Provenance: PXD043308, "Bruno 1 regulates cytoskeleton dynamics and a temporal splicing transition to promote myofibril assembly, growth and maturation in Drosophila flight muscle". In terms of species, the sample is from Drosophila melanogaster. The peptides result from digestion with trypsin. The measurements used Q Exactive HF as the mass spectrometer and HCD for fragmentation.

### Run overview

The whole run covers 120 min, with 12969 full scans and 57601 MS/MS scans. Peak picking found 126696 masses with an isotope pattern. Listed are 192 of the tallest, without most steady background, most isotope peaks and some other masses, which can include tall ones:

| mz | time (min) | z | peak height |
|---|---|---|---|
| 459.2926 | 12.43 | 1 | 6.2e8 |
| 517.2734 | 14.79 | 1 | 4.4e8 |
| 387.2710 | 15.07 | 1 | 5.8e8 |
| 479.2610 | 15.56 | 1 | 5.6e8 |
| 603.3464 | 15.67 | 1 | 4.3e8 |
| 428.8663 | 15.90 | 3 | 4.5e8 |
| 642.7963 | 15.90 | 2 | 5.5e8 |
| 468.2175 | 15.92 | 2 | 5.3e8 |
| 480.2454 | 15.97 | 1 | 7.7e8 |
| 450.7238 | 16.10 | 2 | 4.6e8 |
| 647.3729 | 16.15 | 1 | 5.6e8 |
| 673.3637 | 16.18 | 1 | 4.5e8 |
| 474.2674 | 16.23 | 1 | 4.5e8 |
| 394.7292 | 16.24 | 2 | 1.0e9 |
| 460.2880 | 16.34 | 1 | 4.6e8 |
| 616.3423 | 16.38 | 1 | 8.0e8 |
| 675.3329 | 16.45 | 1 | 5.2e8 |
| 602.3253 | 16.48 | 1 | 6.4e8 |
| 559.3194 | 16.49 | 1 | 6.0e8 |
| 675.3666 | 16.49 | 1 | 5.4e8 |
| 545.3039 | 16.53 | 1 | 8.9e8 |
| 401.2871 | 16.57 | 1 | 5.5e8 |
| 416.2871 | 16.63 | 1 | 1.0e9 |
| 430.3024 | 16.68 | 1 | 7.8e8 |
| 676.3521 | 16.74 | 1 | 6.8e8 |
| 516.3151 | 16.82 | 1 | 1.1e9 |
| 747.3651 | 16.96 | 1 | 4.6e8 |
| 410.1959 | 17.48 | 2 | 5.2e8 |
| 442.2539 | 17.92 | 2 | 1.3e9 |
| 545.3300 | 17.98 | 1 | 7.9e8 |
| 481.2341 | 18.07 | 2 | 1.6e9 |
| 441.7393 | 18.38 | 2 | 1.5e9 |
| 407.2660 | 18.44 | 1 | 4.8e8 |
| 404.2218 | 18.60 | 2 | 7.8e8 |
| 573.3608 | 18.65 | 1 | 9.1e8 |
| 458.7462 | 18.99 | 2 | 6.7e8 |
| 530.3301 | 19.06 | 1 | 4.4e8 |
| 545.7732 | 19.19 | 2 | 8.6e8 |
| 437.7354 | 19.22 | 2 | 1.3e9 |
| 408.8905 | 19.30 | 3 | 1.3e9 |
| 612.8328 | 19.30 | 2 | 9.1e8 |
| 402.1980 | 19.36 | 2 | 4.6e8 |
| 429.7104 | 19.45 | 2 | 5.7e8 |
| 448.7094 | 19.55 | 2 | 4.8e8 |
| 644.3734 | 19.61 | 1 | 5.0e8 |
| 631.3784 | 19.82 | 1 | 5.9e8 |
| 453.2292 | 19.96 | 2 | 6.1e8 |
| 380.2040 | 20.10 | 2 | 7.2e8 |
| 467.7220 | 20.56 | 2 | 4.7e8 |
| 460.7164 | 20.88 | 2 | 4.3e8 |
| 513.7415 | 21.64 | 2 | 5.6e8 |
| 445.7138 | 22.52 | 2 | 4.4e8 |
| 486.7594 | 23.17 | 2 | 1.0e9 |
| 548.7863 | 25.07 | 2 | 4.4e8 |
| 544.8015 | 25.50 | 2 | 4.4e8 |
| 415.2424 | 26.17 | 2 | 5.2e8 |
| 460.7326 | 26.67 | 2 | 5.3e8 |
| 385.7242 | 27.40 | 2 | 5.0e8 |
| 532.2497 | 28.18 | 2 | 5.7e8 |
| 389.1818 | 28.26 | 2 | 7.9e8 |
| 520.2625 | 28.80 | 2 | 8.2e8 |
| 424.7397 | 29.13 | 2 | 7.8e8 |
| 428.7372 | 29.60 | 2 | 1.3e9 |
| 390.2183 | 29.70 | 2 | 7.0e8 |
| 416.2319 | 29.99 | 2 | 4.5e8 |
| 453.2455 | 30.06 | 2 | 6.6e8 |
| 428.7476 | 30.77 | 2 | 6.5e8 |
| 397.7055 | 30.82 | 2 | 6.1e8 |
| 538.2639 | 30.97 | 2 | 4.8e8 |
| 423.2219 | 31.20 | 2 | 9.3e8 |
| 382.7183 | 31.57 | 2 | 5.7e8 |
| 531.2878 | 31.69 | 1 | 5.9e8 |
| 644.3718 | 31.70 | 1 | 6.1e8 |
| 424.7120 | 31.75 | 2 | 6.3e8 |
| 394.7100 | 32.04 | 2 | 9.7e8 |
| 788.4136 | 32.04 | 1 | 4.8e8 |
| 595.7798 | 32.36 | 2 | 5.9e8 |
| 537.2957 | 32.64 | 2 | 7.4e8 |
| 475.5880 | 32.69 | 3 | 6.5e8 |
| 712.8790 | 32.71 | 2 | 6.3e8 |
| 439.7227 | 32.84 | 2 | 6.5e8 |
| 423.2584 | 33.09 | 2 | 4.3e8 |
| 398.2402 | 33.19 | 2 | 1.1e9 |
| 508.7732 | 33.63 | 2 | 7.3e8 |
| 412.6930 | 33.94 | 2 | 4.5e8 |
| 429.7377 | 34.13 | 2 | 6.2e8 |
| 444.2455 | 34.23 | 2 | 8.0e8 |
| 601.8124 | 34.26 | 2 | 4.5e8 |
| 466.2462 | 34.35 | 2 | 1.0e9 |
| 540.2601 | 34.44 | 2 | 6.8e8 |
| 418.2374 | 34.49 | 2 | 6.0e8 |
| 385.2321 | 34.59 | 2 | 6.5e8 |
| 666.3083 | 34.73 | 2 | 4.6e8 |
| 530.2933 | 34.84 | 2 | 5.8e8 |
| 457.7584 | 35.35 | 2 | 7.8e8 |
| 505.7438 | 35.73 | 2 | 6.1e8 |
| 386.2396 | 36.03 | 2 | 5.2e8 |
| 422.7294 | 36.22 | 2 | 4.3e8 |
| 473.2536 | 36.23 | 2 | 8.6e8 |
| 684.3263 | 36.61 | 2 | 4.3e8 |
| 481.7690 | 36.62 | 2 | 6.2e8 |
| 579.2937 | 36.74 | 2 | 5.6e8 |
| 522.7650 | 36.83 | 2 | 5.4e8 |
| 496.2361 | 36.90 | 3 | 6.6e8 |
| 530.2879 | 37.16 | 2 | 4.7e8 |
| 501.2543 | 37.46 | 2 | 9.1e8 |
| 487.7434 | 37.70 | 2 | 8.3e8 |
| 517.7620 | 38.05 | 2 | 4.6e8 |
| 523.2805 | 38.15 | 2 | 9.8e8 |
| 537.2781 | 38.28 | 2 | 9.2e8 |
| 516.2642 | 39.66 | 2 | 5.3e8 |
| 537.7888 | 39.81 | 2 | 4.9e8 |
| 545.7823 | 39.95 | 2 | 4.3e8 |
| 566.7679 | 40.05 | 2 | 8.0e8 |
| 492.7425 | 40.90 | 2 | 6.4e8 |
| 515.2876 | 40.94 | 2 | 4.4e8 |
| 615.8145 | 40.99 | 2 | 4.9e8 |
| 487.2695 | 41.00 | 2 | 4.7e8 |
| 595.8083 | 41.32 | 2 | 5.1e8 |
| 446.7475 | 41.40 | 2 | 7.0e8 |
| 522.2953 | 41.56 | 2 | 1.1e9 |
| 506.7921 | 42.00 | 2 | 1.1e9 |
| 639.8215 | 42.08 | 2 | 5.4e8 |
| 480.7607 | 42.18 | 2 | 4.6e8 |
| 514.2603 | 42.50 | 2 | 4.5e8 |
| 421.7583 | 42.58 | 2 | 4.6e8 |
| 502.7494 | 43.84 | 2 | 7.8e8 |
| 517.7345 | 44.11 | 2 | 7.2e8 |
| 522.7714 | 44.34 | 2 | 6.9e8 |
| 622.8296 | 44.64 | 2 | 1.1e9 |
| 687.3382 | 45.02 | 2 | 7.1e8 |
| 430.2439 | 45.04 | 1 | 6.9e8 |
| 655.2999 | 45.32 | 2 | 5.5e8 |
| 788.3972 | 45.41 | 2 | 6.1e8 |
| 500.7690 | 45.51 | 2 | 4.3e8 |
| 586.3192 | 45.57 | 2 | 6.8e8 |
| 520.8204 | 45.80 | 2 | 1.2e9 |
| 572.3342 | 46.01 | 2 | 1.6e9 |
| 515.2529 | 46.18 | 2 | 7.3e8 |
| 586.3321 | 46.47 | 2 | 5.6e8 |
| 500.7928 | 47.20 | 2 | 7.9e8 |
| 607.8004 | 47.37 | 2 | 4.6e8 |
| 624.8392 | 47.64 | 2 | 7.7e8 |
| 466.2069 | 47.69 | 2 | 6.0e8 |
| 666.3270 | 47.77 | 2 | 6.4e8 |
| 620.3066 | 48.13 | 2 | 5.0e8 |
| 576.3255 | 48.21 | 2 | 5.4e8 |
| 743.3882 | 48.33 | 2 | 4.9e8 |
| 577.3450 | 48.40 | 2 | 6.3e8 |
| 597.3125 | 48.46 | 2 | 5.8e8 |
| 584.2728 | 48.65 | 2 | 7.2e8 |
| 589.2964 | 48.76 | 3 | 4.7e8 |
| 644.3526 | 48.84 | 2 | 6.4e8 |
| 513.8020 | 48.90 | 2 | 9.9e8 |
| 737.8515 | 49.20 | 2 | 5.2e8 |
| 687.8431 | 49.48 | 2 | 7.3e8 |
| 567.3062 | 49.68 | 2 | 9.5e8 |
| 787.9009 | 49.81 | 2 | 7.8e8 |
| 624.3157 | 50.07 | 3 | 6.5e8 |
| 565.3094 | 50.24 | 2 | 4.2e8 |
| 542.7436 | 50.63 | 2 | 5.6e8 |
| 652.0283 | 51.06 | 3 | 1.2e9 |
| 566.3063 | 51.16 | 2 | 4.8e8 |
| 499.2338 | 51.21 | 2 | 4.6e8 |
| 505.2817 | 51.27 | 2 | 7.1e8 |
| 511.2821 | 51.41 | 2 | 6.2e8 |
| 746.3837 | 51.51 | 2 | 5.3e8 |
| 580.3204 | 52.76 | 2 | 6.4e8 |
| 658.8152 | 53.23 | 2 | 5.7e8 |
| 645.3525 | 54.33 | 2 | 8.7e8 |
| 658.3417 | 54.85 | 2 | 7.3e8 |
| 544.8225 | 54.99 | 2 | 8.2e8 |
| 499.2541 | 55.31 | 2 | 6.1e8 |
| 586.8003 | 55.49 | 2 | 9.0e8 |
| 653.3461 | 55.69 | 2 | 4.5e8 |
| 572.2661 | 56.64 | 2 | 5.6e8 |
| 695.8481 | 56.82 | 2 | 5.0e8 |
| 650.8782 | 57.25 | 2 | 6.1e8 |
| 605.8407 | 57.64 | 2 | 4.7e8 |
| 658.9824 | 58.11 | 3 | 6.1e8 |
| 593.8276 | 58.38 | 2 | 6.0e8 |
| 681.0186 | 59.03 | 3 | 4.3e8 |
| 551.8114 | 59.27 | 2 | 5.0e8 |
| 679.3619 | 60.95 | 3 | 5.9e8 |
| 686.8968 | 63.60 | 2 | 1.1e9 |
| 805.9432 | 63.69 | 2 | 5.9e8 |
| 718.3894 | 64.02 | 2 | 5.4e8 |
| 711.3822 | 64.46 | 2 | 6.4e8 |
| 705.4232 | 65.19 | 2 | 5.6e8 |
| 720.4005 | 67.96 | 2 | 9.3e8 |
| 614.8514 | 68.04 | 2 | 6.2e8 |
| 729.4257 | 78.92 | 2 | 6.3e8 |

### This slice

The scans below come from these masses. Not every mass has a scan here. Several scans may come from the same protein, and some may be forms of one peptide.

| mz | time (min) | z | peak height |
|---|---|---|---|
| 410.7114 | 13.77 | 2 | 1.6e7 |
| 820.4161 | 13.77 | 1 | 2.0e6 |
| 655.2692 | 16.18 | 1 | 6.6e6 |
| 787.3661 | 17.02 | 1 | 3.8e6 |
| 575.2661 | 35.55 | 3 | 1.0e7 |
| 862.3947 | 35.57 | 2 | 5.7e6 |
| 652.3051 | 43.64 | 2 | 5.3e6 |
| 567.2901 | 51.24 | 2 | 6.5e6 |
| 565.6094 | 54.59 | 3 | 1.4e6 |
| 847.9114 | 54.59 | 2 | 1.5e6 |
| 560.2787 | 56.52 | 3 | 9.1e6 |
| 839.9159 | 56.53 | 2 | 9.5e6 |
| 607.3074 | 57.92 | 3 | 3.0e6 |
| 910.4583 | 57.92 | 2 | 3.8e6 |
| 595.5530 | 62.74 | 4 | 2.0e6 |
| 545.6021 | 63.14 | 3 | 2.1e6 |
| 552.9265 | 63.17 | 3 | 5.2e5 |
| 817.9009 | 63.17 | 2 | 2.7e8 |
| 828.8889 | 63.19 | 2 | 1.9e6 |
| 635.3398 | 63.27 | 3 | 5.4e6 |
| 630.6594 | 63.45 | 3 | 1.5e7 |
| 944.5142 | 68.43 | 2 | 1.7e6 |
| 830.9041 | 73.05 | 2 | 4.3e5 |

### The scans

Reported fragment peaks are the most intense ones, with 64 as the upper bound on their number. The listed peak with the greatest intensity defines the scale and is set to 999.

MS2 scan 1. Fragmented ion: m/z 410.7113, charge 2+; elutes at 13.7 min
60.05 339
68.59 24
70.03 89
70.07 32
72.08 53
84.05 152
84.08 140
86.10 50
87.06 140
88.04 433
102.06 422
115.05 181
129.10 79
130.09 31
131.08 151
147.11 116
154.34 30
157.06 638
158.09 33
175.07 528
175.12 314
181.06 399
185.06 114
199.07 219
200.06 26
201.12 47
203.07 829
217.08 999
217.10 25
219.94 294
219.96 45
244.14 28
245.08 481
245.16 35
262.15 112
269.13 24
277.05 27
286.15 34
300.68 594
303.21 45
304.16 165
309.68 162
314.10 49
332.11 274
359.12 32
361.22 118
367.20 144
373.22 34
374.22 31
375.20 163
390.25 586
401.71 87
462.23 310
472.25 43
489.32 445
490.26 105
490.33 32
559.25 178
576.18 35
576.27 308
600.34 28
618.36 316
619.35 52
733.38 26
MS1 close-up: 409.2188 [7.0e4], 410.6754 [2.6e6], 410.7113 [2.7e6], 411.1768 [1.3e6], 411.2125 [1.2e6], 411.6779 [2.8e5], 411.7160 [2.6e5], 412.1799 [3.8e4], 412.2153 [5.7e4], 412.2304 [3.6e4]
Peptide matches: {"SDEVSRK": "99%"}
From: Tropomyosin-2 (Tm2, P09491)
Explained peaks: b2 = 203.07, y5-H2O^2 = 300.68, y3 = 390.25, a2 = 175.07, y4 = 489.32, Imm-D = 88.04, Imm-E = 102.06, a1 = 60.05, y5 = 618.36, b3 = 332.11, y5^2 = 309.68, Imm-E-H2O = 84.05, y6^2 = 367.20, Imm-K-NH3 = 84.08, y1 = 147.11, b2-H2O = 185.06, p-H2O^2 = 401.71, y1-H2O = 129.10, Imm-V = 72.08, b3-H2O = 314.10, y2 = 303.21, y4^2 = 245.16, y3-NH3 = 373.22, y1-NH3 = 130.09, int(SR) = 244.14
Further peaks fit a co-eluting peptide: DENSAER (2+), giving y1 = 175.12, b2 = 245.08, y2 = 304.16, b3 = 359.12, y3 = 375.20, y4 = 462.23, y5 = 576.27

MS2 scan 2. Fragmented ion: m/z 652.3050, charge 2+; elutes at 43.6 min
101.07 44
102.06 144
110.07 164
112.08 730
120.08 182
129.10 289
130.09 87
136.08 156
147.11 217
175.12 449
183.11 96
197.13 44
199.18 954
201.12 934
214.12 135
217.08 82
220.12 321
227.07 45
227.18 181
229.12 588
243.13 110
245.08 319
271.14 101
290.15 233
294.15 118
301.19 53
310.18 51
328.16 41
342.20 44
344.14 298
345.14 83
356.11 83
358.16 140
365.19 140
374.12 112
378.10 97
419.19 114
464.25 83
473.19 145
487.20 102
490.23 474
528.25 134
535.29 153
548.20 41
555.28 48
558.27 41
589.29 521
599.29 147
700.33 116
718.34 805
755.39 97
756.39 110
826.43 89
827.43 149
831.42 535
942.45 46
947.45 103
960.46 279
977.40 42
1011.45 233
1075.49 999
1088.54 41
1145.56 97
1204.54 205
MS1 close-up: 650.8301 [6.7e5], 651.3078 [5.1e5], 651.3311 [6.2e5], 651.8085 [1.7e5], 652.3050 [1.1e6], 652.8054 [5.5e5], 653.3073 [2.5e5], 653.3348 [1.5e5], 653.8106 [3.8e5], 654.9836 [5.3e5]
Peptide matches: {"VEDELEVAEDR": "99%"}
From: Tropomyosin-2 (Tm2, P09491)
Explained peaks: y9 = 1075.49, a2 = 201.12, y6 = 718.34, b2 = 229.12, y7 = 831.42, y5 = 589.29, y4 = 490.23, y1 = 175.12, int(ED) = 245.08, b3 = 344.14, y8 = 960.46, y2 = 290.15, y10 = 1204.54, b4 = 473.19, Imm-E = 102.06, int(DEL) = 358.16, y6-H2O = 700.33, y3 = 419.19, int(EDE) = 374.12, int(EL) = 243.13, int(EDEL) = 487.20, int(EDE-H2O) = 356.11, int(ED-CO) = 217.08, y8-H2O = 942.45, int(ED-H2O) = 227.07, int(LEV) = 342.20

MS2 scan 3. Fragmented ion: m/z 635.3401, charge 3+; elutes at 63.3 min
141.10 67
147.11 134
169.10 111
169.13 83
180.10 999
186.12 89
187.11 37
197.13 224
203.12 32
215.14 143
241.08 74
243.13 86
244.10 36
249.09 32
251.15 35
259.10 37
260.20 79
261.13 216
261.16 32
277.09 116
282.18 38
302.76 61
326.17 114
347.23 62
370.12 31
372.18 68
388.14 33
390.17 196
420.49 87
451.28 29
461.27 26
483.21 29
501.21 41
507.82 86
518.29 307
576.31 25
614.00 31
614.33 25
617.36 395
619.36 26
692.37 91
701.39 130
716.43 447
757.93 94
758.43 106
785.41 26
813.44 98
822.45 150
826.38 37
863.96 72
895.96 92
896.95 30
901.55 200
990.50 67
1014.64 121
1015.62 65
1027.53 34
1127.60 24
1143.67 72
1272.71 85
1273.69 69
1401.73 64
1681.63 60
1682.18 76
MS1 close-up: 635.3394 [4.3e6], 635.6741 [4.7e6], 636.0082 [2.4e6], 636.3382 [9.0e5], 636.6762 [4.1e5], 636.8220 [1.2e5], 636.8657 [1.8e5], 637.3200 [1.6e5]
Peptide matches: {"IM[Oxidation]ELEEELK[Carbamidomethyl]VVGNSLK": "90%"}
From: Tropomyosin-2 (Tm2, P09491)
Explained peaks: y7 = 716.43, y6 = 617.36, y5 = 518.29, b2-CH4SO = 197.13, b2 = 261.13, y8 = 901.55, b3 = 390.17, y14^2 = 822.45, int(EL-CO) = 215.14, y1 = 147.11, y12^2 = 701.39, y9 = 1014.64, int(M[Oxidation]E) = 277.09, b3-CH4SO = 326.17, y13^2 13C = 758.43, y14-H2O^2 = 813.44, y13^2 = 757.93, y15^2 = 895.96, y12-H2O^2 = 692.37, int(EL) = 243.13, y9^2 = 507.82, y11 = 1272.71, y2 = 260.20, y10 = 1143.67, y15-CH4SO^2 = 863.96, int(ELE) = 372.18, y3 = 347.23, b7-CH4SO = 826.38, int(EEE) = 388.14, int(M[Oxidation]E-CO) = 249.09, int(EEE-H2O) = 370.12, p-CH4SO^3 = 614.00, y8^2 = 451.28, y4 = 461.27

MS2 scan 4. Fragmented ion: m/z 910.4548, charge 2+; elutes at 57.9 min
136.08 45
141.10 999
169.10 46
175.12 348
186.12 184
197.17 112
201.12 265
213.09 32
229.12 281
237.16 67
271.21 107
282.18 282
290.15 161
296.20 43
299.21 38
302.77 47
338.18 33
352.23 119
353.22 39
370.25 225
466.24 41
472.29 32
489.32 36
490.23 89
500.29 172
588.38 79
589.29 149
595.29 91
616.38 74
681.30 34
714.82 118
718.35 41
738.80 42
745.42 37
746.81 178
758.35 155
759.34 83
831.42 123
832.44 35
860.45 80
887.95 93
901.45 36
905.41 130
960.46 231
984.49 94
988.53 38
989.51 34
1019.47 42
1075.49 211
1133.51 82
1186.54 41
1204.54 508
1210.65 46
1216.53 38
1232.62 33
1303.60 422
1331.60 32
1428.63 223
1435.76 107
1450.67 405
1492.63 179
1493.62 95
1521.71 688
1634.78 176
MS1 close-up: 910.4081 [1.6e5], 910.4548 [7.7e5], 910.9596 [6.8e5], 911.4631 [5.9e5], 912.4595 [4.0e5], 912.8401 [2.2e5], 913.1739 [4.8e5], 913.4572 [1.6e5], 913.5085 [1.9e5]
Compared with scan 2, this peptide measures about 516.30 Da heavier. Shared peaks include that scan's y1, y2, y4, y5, y7, y8, y9 and y10. Moved by the same mass: that scan's b2 to 745.42 (b6 here), b3 to 860.45 (b7 here).
Peptide matches: {"K[Carbamidomethyl]LAFVEDELEVAEDR": "55%", "[Carbamidomethyl]-KLAFVEDELEVAEDR": "35%"}
From: Tropomyosin-2 (Tm2, P09491)
Explained peaks, taking the likeliest candidate: y13 = 1521.71, y10 = 1204.54, y11 = 1303.60, y12 = 1450.67, y1 = 175.12, b2-NH3 = 282.18, int(VE) = 229.12, int(VE-CO) = 201.12, y8 = 960.46, b3 = 370.25, y9 = 1075.49, y14 = 1634.78, b4-NH3 = 500.29, y2 = 290.15, y5 = 589.29, y7 = 831.42, b3-H2O = 352.23, a2 = 271.21, y4 = 490.23, b7 = 860.45, a5 = 588.38, b5 = 616.38, y10-H2O = 1186.54, b3-NH3 = 353.22, b2 = 299.21, b6 = 745.42, p-H2O^2 = 901.45

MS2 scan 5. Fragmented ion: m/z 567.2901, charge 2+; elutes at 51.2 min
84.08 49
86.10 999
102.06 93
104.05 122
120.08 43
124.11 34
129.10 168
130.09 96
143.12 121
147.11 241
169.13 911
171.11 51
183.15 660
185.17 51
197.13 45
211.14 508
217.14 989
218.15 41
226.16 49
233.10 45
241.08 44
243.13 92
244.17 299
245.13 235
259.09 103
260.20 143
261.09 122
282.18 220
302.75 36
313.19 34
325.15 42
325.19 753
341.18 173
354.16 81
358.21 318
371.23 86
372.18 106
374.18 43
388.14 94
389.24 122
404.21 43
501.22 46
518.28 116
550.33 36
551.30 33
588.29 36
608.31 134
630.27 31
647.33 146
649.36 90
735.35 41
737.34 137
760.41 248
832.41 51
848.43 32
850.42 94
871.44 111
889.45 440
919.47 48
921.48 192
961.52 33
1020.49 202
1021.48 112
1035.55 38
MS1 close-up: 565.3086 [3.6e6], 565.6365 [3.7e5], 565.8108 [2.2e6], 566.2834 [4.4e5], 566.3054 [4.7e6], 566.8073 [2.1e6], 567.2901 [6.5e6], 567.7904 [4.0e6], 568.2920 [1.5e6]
Peptide matches: {"IMELEEELK": "99%"}
From: Tropomyosin-2 (Tm2, P09491)
Explained peaks: Imm-L/I = 86.10, a2 = 217.14, y7 = 889.45, y6 = 760.41, y1 = 147.11, b2 = 245.13, y8 = 1020.49, y1-H2O = 129.10, y5 = 647.33, y2 = 260.20, Imm-M = 104.05, y3 = 389.24, y4 = 518.28, y7-H2O = 871.44, int(ELE) = 372.18, y1-NH3 = 130.09, int(EEE) = 388.14, Imm-E = 102.06, y3-H2O = 371.23, int(ELE-H2O) = 354.16, Imm-K-NH3 = 84.08, int(ELEE) = 501.22, b3 = 374.18

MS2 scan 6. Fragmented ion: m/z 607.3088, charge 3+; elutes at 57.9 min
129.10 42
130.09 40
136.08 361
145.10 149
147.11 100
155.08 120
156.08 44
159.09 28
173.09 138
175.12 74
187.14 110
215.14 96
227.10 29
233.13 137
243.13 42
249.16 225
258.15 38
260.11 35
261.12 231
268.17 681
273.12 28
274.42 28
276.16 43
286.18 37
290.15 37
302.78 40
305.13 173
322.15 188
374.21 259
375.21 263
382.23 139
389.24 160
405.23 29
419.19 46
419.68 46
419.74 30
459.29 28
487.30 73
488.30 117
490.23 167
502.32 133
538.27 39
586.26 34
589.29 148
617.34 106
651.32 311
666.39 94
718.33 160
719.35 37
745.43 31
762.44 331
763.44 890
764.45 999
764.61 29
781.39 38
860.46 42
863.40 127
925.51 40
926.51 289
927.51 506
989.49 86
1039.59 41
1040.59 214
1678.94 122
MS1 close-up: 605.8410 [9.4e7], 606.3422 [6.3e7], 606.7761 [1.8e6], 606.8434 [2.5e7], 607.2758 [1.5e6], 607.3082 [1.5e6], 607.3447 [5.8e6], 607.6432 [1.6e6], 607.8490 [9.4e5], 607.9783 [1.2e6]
Peptide matches: {"KLAFVE[Carbamidomethyl]DELEVAEDR": "25%", "K[Carbamidomethyl]LAFVEDELEVAEDR": "5%"}
From: Tropomyosin-2 (Tm2, P09491), if the peptide is right
Explained peaks, taking the likeliest candidate: y4 = 490.23, y6 = 718.33, y5 = 589.29, b8 = 989.49, y1 = 175.12, y3 = 419.19, b7 = 860.46, y2 = 290.15, b6 = 745.43, y2-NH3 = 273.12

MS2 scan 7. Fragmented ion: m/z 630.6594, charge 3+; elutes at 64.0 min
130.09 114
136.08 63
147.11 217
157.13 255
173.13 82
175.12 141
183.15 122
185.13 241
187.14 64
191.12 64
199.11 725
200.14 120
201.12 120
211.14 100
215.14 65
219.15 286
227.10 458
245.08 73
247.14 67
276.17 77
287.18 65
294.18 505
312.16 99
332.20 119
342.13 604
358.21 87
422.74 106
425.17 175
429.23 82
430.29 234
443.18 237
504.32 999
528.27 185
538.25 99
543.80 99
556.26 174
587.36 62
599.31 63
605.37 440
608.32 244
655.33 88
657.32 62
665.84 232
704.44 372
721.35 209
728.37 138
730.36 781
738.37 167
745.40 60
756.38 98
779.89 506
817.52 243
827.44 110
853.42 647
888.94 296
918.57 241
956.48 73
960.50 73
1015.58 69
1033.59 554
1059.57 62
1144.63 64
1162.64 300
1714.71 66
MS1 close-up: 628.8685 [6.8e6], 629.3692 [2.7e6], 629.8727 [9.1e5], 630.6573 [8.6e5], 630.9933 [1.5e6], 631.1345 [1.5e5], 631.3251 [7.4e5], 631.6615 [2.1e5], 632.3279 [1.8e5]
Peptide matches: {"LAFVEDELEVAEDRVR": "99%"}
From: Tropomyosin-2 (Tm2, P09491)
Explained peaks: y12^2 = 730.36, y14^2 = 853.42, y13^2 = 779.89, y15^2 = 888.94, a2 = 157.13, y10^2 = 608.32, b2 = 185.13, y3 = 430.29, y11^2 = 665.84, y12-H2O^2 = 721.35, y1 = 175.12, y6-NH3 = 728.37, b3 = 332.20, y7-NH3 = 827.44, y7^2 = 422.74, y9^2 = 543.80, y8-NH3 = 956.48, y10-H2O^2 = 599.31, b6-H2O = 657.32, y6 = 745.40

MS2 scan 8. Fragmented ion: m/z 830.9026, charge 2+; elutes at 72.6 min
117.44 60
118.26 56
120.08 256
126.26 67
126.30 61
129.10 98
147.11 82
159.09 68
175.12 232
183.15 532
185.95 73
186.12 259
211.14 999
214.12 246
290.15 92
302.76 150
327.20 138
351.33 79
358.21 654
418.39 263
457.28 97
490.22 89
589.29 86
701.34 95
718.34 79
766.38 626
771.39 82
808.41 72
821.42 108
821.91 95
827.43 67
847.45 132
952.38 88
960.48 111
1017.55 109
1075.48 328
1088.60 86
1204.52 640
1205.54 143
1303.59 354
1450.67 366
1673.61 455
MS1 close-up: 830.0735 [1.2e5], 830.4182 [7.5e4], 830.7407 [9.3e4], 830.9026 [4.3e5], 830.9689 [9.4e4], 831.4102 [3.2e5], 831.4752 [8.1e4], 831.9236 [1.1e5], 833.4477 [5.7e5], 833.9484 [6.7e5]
Against scan 2, the neutral mass is about 357.20 Da heavier. Recurring here: that scan's y1, y2, y4, y5, y6, y8, y9 and y10.
Peptide matches: {"[Delta:H(2)C(2)]-LAFVEDELEVAEDR": "85%"}
From: Tropomyosin-2 (Tm2, P09491)
Explained peaks: b2 = 211.14, b3 = 358.21, y10 = 1204.52, a2 = 183.15, y12 = 1450.67, y11 = 1303.59, y9 = 1075.48, Imm-F = 120.08, y1 = 175.12, y8 = 960.48, b4 = 457.28, p-H2O^2 = 821.91, y2 = 290.15, y4 = 490.22, y5 = 589.29, y6 = 718.34

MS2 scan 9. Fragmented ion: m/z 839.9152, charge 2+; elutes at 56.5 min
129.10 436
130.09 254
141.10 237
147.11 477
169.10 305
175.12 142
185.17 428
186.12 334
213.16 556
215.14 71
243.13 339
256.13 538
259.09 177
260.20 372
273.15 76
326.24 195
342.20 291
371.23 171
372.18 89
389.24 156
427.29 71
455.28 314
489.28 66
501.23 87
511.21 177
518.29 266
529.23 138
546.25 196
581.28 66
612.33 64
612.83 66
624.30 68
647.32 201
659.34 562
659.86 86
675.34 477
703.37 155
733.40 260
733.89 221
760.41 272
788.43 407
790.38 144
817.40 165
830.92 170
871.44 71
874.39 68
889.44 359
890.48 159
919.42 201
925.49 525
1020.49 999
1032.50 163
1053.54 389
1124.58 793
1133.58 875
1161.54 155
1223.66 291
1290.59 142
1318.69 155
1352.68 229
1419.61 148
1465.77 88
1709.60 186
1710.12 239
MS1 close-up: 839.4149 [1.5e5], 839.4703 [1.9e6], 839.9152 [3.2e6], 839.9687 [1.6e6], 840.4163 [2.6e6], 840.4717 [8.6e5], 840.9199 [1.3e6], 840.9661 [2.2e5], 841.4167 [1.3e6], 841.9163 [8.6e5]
Relative to scan 5, this peptide measures about 545.25 Da heavier. Recurring here: that scan's y1, y2, y3, y4, y5, y6, y7 and y8. Moved by the same mass: that scan's b2 to 790.38 (b7 here), b3 to 919.42 (b8 here).
Peptide matches: {"SGESK[Carbamidomethyl]IMELEEELK": "90%"}
From: Tropomyosin-2 (Tm2, P09491)
Explained peaks: y8 = 1020.49, y9 = 1133.58, b6 = 659.34, y1 = 147.11, y1-H2O = 129.10, y2 = 260.20, y7 = 889.44, int(EL) = 243.13, y6 = 760.41, y4 = 518.29, y1-NH3 = 130.09, b8 = 919.42, y5 = 647.32, b5 = 546.25, int(EE) = 259.09, y3-H2O = 371.23, b9 = 1032.50, y3 = 389.24, y11^2 = 703.37, y10 = 1318.69, b10 = 1161.54, b7 = 790.38, b11 = 1290.59, b5-NH3 = 529.23, int(ELE) = 372.18, y10^2 = 659.86, int(SK[Carbamidomethyl]) = 273.15, int(EL-CO) = 215.14, y7-H2O = 871.44, b10^2 = 581.28

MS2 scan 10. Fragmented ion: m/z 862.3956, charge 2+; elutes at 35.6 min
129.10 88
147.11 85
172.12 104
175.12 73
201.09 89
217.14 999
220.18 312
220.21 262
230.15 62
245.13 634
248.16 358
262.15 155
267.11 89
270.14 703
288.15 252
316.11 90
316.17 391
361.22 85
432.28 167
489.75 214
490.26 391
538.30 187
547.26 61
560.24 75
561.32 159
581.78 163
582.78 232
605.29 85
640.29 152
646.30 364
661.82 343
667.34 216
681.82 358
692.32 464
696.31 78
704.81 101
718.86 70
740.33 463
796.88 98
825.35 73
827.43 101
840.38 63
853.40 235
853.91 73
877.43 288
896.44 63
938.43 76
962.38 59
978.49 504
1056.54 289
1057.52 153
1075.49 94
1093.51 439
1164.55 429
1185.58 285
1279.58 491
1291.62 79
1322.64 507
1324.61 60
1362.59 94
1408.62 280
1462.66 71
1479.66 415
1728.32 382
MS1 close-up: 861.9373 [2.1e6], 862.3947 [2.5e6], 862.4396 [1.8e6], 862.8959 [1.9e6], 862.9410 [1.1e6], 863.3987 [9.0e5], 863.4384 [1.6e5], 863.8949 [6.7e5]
Peptide matches: {"MLAEDADTK[Carbamidomethyl]SDEVSR": "90%"}
From: Tropomyosin-2 (Tm2, P09491)
Explained peaks: a2 = 217.14, b2 = 245.13, y8 = 978.49, y11 = 1279.58, y6 = 692.32, y13^2 = 740.33, y9 = 1093.51, y10 = 1164.55, y13 = 1479.66, b3 = 316.17, y4 = 490.26, y7 = 877.43, y12 = 1408.62, p-H2O^2 = 853.40, y10^2 = 582.78, y8^2 = 489.75, y2 = 262.15, y11^2 = 640.29, y12^2 = 704.81, y14^2 = 796.88, y9-H2O = 1075.49, int(AED) = 316.11, int(AE) = 201.09, y5 = 605.29, y3 = 361.22, y12-NH3^2 = 696.31, b5 = 560.24, y1 = 175.12, b13 = 1462.66, y9^2 = 547.26

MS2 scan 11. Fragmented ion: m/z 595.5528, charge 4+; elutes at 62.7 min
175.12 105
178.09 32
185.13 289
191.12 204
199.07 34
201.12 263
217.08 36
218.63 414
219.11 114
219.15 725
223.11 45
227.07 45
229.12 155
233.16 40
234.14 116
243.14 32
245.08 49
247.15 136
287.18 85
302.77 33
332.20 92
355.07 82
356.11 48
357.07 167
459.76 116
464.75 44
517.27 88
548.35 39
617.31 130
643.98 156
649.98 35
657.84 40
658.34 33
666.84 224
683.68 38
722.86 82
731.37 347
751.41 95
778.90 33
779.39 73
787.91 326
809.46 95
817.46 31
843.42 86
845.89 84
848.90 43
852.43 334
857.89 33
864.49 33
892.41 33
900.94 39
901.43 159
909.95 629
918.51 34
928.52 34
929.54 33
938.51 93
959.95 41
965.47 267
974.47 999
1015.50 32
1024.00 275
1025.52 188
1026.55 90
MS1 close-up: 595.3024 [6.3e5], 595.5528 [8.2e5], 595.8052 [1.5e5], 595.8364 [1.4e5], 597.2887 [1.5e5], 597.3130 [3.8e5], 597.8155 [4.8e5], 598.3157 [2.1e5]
Peptide matches: {"LAFVEDELEVAEDRVRSGESK picked at isotope +1": "99%"}
From: Tropomyosin-2 (Tm2, P09491)
Explained peaks: y17^2 = 974.47, int(FV-CO) = 219.15, y16^2 = 909.95, y13^2 = 731.37, y15^2 = 852.43, y14^2 = 787.91, b2 = 185.13, y18^2 = 1024.00, y17-H2O^2 = 965.47, int(VE-CO) = 201.12, y12^2 = 666.84, int(AF-CO) = 191.12, y16-NH3^2 = 901.43, int(VE) = 229.12, int(FV) = 247.15, y11^2 = 617.31, y8^2 = 459.76, y2 = 234.14, int(AF) = 219.11, b3 = 332.20, y9^2 = 517.27, y15-H2O^2 = 843.42, y13-NH3^2 = 722.86, y14-NH3^2 = 779.39, int(ED) = 245.08, int(ED-H2O) = 227.07, y12-H2O^2 = 657.84, y16-H2O^2 = 900.94, int(ES) = 217.08, y17^3 = 649.98, y8 = 918.51, int(ES-H2O) = 199.07, y14-H2O^2 = 778.90, y12-NH3^2 = 658.34, y18-NH3^2 = 1015.50, int(EL) = 243.14

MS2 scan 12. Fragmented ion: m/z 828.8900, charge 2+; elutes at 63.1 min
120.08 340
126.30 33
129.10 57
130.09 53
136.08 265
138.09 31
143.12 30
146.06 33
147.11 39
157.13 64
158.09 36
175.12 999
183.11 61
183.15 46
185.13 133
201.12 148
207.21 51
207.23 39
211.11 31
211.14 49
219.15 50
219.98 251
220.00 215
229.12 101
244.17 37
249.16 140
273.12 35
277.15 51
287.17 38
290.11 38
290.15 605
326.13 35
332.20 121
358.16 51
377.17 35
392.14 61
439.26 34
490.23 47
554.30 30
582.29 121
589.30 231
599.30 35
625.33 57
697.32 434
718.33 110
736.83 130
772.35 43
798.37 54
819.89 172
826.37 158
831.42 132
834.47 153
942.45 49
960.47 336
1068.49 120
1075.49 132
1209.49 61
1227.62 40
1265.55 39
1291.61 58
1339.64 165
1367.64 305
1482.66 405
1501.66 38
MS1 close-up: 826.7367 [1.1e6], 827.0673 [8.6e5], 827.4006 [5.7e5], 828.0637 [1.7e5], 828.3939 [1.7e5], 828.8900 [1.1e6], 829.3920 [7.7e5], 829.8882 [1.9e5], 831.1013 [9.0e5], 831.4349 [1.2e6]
Relative to scan 8, the neutral mass is about 4.03 Da lighter. Shared peaks include scan 8's y1, y2, y5, y6, y8 and y9.
Peptide matches: {"LAFVEDELEVAEDR and a sodium ion in place of a proton (+21.982 Da), position not fixed by the fragments": "90%"}
From: Tropomyosin-2 (Tm2, P09491)
Explained peaks: y1 = 175.12, y2 = 290.15, b6 = 697.32, b13 = 1482.66, Imm-F = 120.08, y8 = 960.47, b12 = 1367.64, y5 = 589.30, p-H2O^2 = 819.89, a12 = 1339.64, b7 = 826.37, int(EV-CO) = 201.12, b2 = 185.13, y9 = 1075.49, y7 = 831.42, y12^2 = 736.83, b5 = 582.29, b3 = 332.20, b9 = 1068.49, y6 = 718.33, int(EV) = 229.12, a2 = 157.13, y10-NH3 = 1209.49, a7 = 798.37, int(DEL) = 358.16, y8-H2O = 942.45, y4 = 490.23, y13^2 = 772.35, y1-NH3 = 158.09, y2-NH3 = 273.12, int(EV-H2O) = 211.11, a5 = 554.30

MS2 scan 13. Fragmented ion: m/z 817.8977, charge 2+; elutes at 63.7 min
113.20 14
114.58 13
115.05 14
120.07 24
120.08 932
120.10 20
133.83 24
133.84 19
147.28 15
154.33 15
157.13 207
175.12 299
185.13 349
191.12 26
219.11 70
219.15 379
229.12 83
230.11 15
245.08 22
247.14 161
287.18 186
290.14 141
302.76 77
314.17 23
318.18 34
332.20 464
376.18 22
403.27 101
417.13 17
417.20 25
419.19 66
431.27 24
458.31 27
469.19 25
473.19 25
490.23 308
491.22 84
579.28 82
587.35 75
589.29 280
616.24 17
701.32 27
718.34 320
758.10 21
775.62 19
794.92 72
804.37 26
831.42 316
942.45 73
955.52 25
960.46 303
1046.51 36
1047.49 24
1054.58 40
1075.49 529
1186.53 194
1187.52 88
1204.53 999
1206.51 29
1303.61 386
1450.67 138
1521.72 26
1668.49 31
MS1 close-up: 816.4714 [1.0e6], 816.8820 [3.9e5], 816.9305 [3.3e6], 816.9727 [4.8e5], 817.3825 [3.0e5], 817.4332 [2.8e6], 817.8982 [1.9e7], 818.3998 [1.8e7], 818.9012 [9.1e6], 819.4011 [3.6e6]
Against scan 12, the neutral mass is about 21.98 Da lighter. The peaks in common include scan 12's y1, y2, y4, y5, y6, y7, y8 and y9. Moved by the same mass: scan 12's b9 to 1046.51.
Peptide matches: {"LAFVEDELEVAEDR": "99%"}
From: Tropomyosin-2 (Tm2, P09491)
Explained peaks: y10 = 1204.53, Imm-F = 120.08, y9 = 1075.49, b3 = 332.20, y11 = 1303.61, int(FV-CO) = 219.15, b2 = 185.13, y6 = 718.34, y7 = 831.42, y4 = 490.23, y8 = 960.46, y1 = 175.12, y5 = 589.29, a2 = 157.13, y10-H2O = 1186.53, int(FV) = 247.14, y2 = 290.14, y12 = 1450.67, a4 = 403.27, y10-NH3 = 1187.52, int(VE) = 229.12, y8-H2O = 942.45, int(AF) = 219.11, y3 = 419.19, b9 = 1046.51, int(AFV) = 318.18, y6-NH3 = 701.32, int(AF-CO) = 191.12, y13 = 1521.72, int(VEDE) = 473.19, b4 = 431.27, int(ED) = 245.08, int(FVE) = 376.18

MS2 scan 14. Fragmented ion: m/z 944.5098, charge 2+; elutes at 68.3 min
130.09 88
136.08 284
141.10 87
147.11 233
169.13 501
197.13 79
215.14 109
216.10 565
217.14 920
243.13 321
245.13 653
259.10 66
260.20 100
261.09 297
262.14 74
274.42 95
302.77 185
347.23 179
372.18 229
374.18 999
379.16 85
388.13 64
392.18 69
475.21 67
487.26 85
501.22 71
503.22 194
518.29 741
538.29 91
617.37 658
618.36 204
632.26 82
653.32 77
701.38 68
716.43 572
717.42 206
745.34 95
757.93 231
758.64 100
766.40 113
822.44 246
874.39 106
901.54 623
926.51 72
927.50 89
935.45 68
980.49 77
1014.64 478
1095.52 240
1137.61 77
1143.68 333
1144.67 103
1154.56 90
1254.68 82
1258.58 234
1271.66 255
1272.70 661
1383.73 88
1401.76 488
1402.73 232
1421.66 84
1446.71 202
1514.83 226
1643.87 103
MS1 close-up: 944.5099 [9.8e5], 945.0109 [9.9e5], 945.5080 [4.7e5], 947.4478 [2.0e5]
Compared with scan 3, this peptide measures about 15.99 Da lighter. Recurring here: scan 3's y7, y8, y9, y10, y11, y12^2, y13^2 and y14^2. Moved by the same mass: that scan's b2 to 245.13, b3 to 374.18.
Peptide matches: {"IMELEEELK[Carbamidomethyl]VVGNSLK": "90%"}
From: Tropomyosin-2 (Tm2, P09491)
Explained peaks: b3 = 374.18, a2 = 217.14, y5 = 518.29, y11 = 1272.70, y6 = 617.37, b2 = 245.13, y8 = 901.54, y7 = 716.43, y12 = 1401.76, y9 = 1014.64, y10 = 1143.68, int(EL) = 243.13, int(ME) = 261.09, b10 = 1271.66, y14^2 = 822.44, y1 = 147.11, y13^2 = 757.93, int(ELE) = 372.18, y13 = 1514.83, int(MELE) = 503.22, y3 = 347.23, int(EL-CO) = 215.14, b7 = 874.39, y14 = 1643.87, y2 = 260.20, b6 = 745.34, b9-H2O = 1154.56, y12-H2O = 1383.73, y1-NH3 = 130.09, b4 = 487.26, int(ELEE) = 501.22, y12^2 = 701.38, int(EEE) = 388.13

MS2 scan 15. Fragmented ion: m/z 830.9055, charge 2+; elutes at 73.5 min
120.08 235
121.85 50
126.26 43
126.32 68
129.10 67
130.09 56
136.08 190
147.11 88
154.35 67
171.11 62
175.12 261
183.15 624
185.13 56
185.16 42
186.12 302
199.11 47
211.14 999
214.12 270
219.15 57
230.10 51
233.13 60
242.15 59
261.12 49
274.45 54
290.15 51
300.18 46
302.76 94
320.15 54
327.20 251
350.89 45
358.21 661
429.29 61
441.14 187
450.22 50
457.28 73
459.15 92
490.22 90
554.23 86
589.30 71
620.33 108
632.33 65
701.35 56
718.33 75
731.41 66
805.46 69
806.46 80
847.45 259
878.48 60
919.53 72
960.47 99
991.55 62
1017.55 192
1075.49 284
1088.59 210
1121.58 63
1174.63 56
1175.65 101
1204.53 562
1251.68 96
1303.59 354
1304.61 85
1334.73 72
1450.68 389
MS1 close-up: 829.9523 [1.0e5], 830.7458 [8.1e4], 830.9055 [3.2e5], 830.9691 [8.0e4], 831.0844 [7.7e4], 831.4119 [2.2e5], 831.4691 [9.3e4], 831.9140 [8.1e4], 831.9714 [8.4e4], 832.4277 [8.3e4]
The same precursor as scan 8. Shared peaks include that scan's y4, y5, y6, y8, y9, y10, y11 and y12.
Peptide matches: {"[Delta:H(2)C(2)]-LAFVEDELEVAEDR": "85%"}
From: Tropomyosin-2 (Tm2, P09491)
Explained peaks: b2 = 211.14, b3 = 358.21, a2 = 183.15, y10 = 1204.53, y12 = 1450.68, y11 = 1303.59, y9 = 1075.49, y1 = 175.12, Imm-F = 120.08, y8 = 960.47, y4 = 490.22, y6 = 718.33, b4 = 457.28, y5 = 589.30, int(VA) = 171.11, a4 = 429.29, b6 = 701.35, y2 = 290.15

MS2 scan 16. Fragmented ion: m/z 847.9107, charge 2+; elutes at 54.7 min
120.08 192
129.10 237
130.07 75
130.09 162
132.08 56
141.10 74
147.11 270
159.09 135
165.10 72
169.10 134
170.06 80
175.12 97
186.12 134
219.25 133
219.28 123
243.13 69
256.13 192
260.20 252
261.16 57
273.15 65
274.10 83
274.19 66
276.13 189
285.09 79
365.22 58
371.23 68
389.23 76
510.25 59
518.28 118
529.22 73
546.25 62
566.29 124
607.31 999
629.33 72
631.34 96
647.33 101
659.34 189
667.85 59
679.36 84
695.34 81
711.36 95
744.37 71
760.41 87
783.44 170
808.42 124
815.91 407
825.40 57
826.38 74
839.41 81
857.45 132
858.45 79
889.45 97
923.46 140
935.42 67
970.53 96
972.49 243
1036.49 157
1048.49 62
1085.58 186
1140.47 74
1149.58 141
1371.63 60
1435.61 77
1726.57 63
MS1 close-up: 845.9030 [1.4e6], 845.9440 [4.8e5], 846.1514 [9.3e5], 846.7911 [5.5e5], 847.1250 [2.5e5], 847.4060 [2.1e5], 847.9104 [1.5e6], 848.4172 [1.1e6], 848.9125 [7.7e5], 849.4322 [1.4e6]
Compared with scan 9, this peptide measures about 15.99 Da heavier. The peaks in common include that scan's b5, b6, y1, y2, y4, y5, y6 and y7. Shifted by that mass, divided by the ion's charge: that scan's b8 to 935.42, b9 to 1048.49, y8 to 1036.49, y9 to 1149.58, y10^2 to 667.85.
Peptide matches: {"SGESK[Carbamidomethyl]IM[Oxidation]ELEEELK": "90%"}
From: Tropomyosin-2 (Tm2, P09491)
Explained peaks: p-CH4SO^2 = 815.91, y1 = 147.11, y2 = 260.20, y8-CH4SO = 972.49, y1-H2O = 129.10, b6 = 659.34, y9-CH4SO = 1085.58, y1-NH3 = 130.09, y8 = 1036.49, y9 = 1149.58, y4 = 518.28, y5 = 647.33, y7 = 889.45, a6 = 631.34, y11^2 = 711.36, y6 = 760.41, y11-CH4SO^2 = 679.36, b3 = 274.10, b12 = 1435.61, b5-NH3 = 529.22, y3-H2O = 371.23, b8 = 935.42, b5 = 546.25, b9 = 1048.49, b12-CH4SO = 1371.63, y10^2 = 667.85

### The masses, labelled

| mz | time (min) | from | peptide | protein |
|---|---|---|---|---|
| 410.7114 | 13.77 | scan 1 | SDEVSRK | Tm2 |
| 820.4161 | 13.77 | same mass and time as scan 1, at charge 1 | SDEVSRK | Tm2 |
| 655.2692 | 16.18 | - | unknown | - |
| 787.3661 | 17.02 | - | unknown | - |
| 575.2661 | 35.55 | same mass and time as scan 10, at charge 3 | MLAEDADTK[Carbamidomethyl]SDEVSR | Tm2 |
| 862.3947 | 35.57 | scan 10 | MLAEDADTK[Carbamidomethyl]SDEVSR | Tm2 |
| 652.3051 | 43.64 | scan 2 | VEDELEVAEDR | Tm2 |
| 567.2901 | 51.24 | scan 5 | IMELEEELK | Tm2 |
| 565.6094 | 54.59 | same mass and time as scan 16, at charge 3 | SGESK[Carbamidomethyl]IM[Oxidation]ELEEELK | Tm2 |
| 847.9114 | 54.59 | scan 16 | SGESK[Carbamidomethyl]IM[Oxidation]ELEEELK | Tm2 |
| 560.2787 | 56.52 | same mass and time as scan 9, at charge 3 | SGESK[Carbamidomethyl]IMELEEELK | Tm2 |
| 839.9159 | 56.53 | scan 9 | SGESK[Carbamidomethyl]IMELEEELK | Tm2 |
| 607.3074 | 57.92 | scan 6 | KLAFVE[Carbamidomethyl]DELEVAEDR (only a guess) | Tm2, if the peptide is right |
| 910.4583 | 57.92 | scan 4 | K[Carbamidomethyl]LAFVEDELEVAEDR (site uncertain) | Tm2 |
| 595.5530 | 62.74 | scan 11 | LAFVEDELEVAEDRVRSGESK picked at isotope +1 | Tm2 |
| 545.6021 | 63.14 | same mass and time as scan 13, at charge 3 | LAFVEDELEVAEDR | Tm2 |
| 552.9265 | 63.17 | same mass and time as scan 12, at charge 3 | LAFVEDELEVAEDR, carrying a sodium ion in place of a proton (+21.982 Da) at an undetermined site | Tm2 |
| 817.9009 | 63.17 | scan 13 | LAFVEDELEVAEDR | Tm2 |
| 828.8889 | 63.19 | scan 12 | LAFVEDELEVAEDR and a sodium ion in place of a proton (+21.982 Da), position not fixed by the fragments | Tm2 |
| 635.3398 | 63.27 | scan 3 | IM[Oxidation]ELEEELK[Carbamidomethyl]VVGNSLK | Tm2 |
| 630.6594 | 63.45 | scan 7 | LAFVEDELEVAEDRVR | Tm2 |
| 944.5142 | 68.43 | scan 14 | IMELEEELK[Carbamidomethyl]VVGNSLK | Tm2 |
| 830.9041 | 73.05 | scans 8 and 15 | [Delta:H(2)C(2)]-LAFVEDELEVAEDR | Tm2 |

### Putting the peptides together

- Scans 1, 2, 3, 4, 5, 7, 8, 9, 10, 11, 12, 13, 14, 15 and 16: 10 peptides of Tropomyosin-2 (Tm2, P09491). These scans cover residues 153-205 of its 284 residues. Scan 6 may belong here too.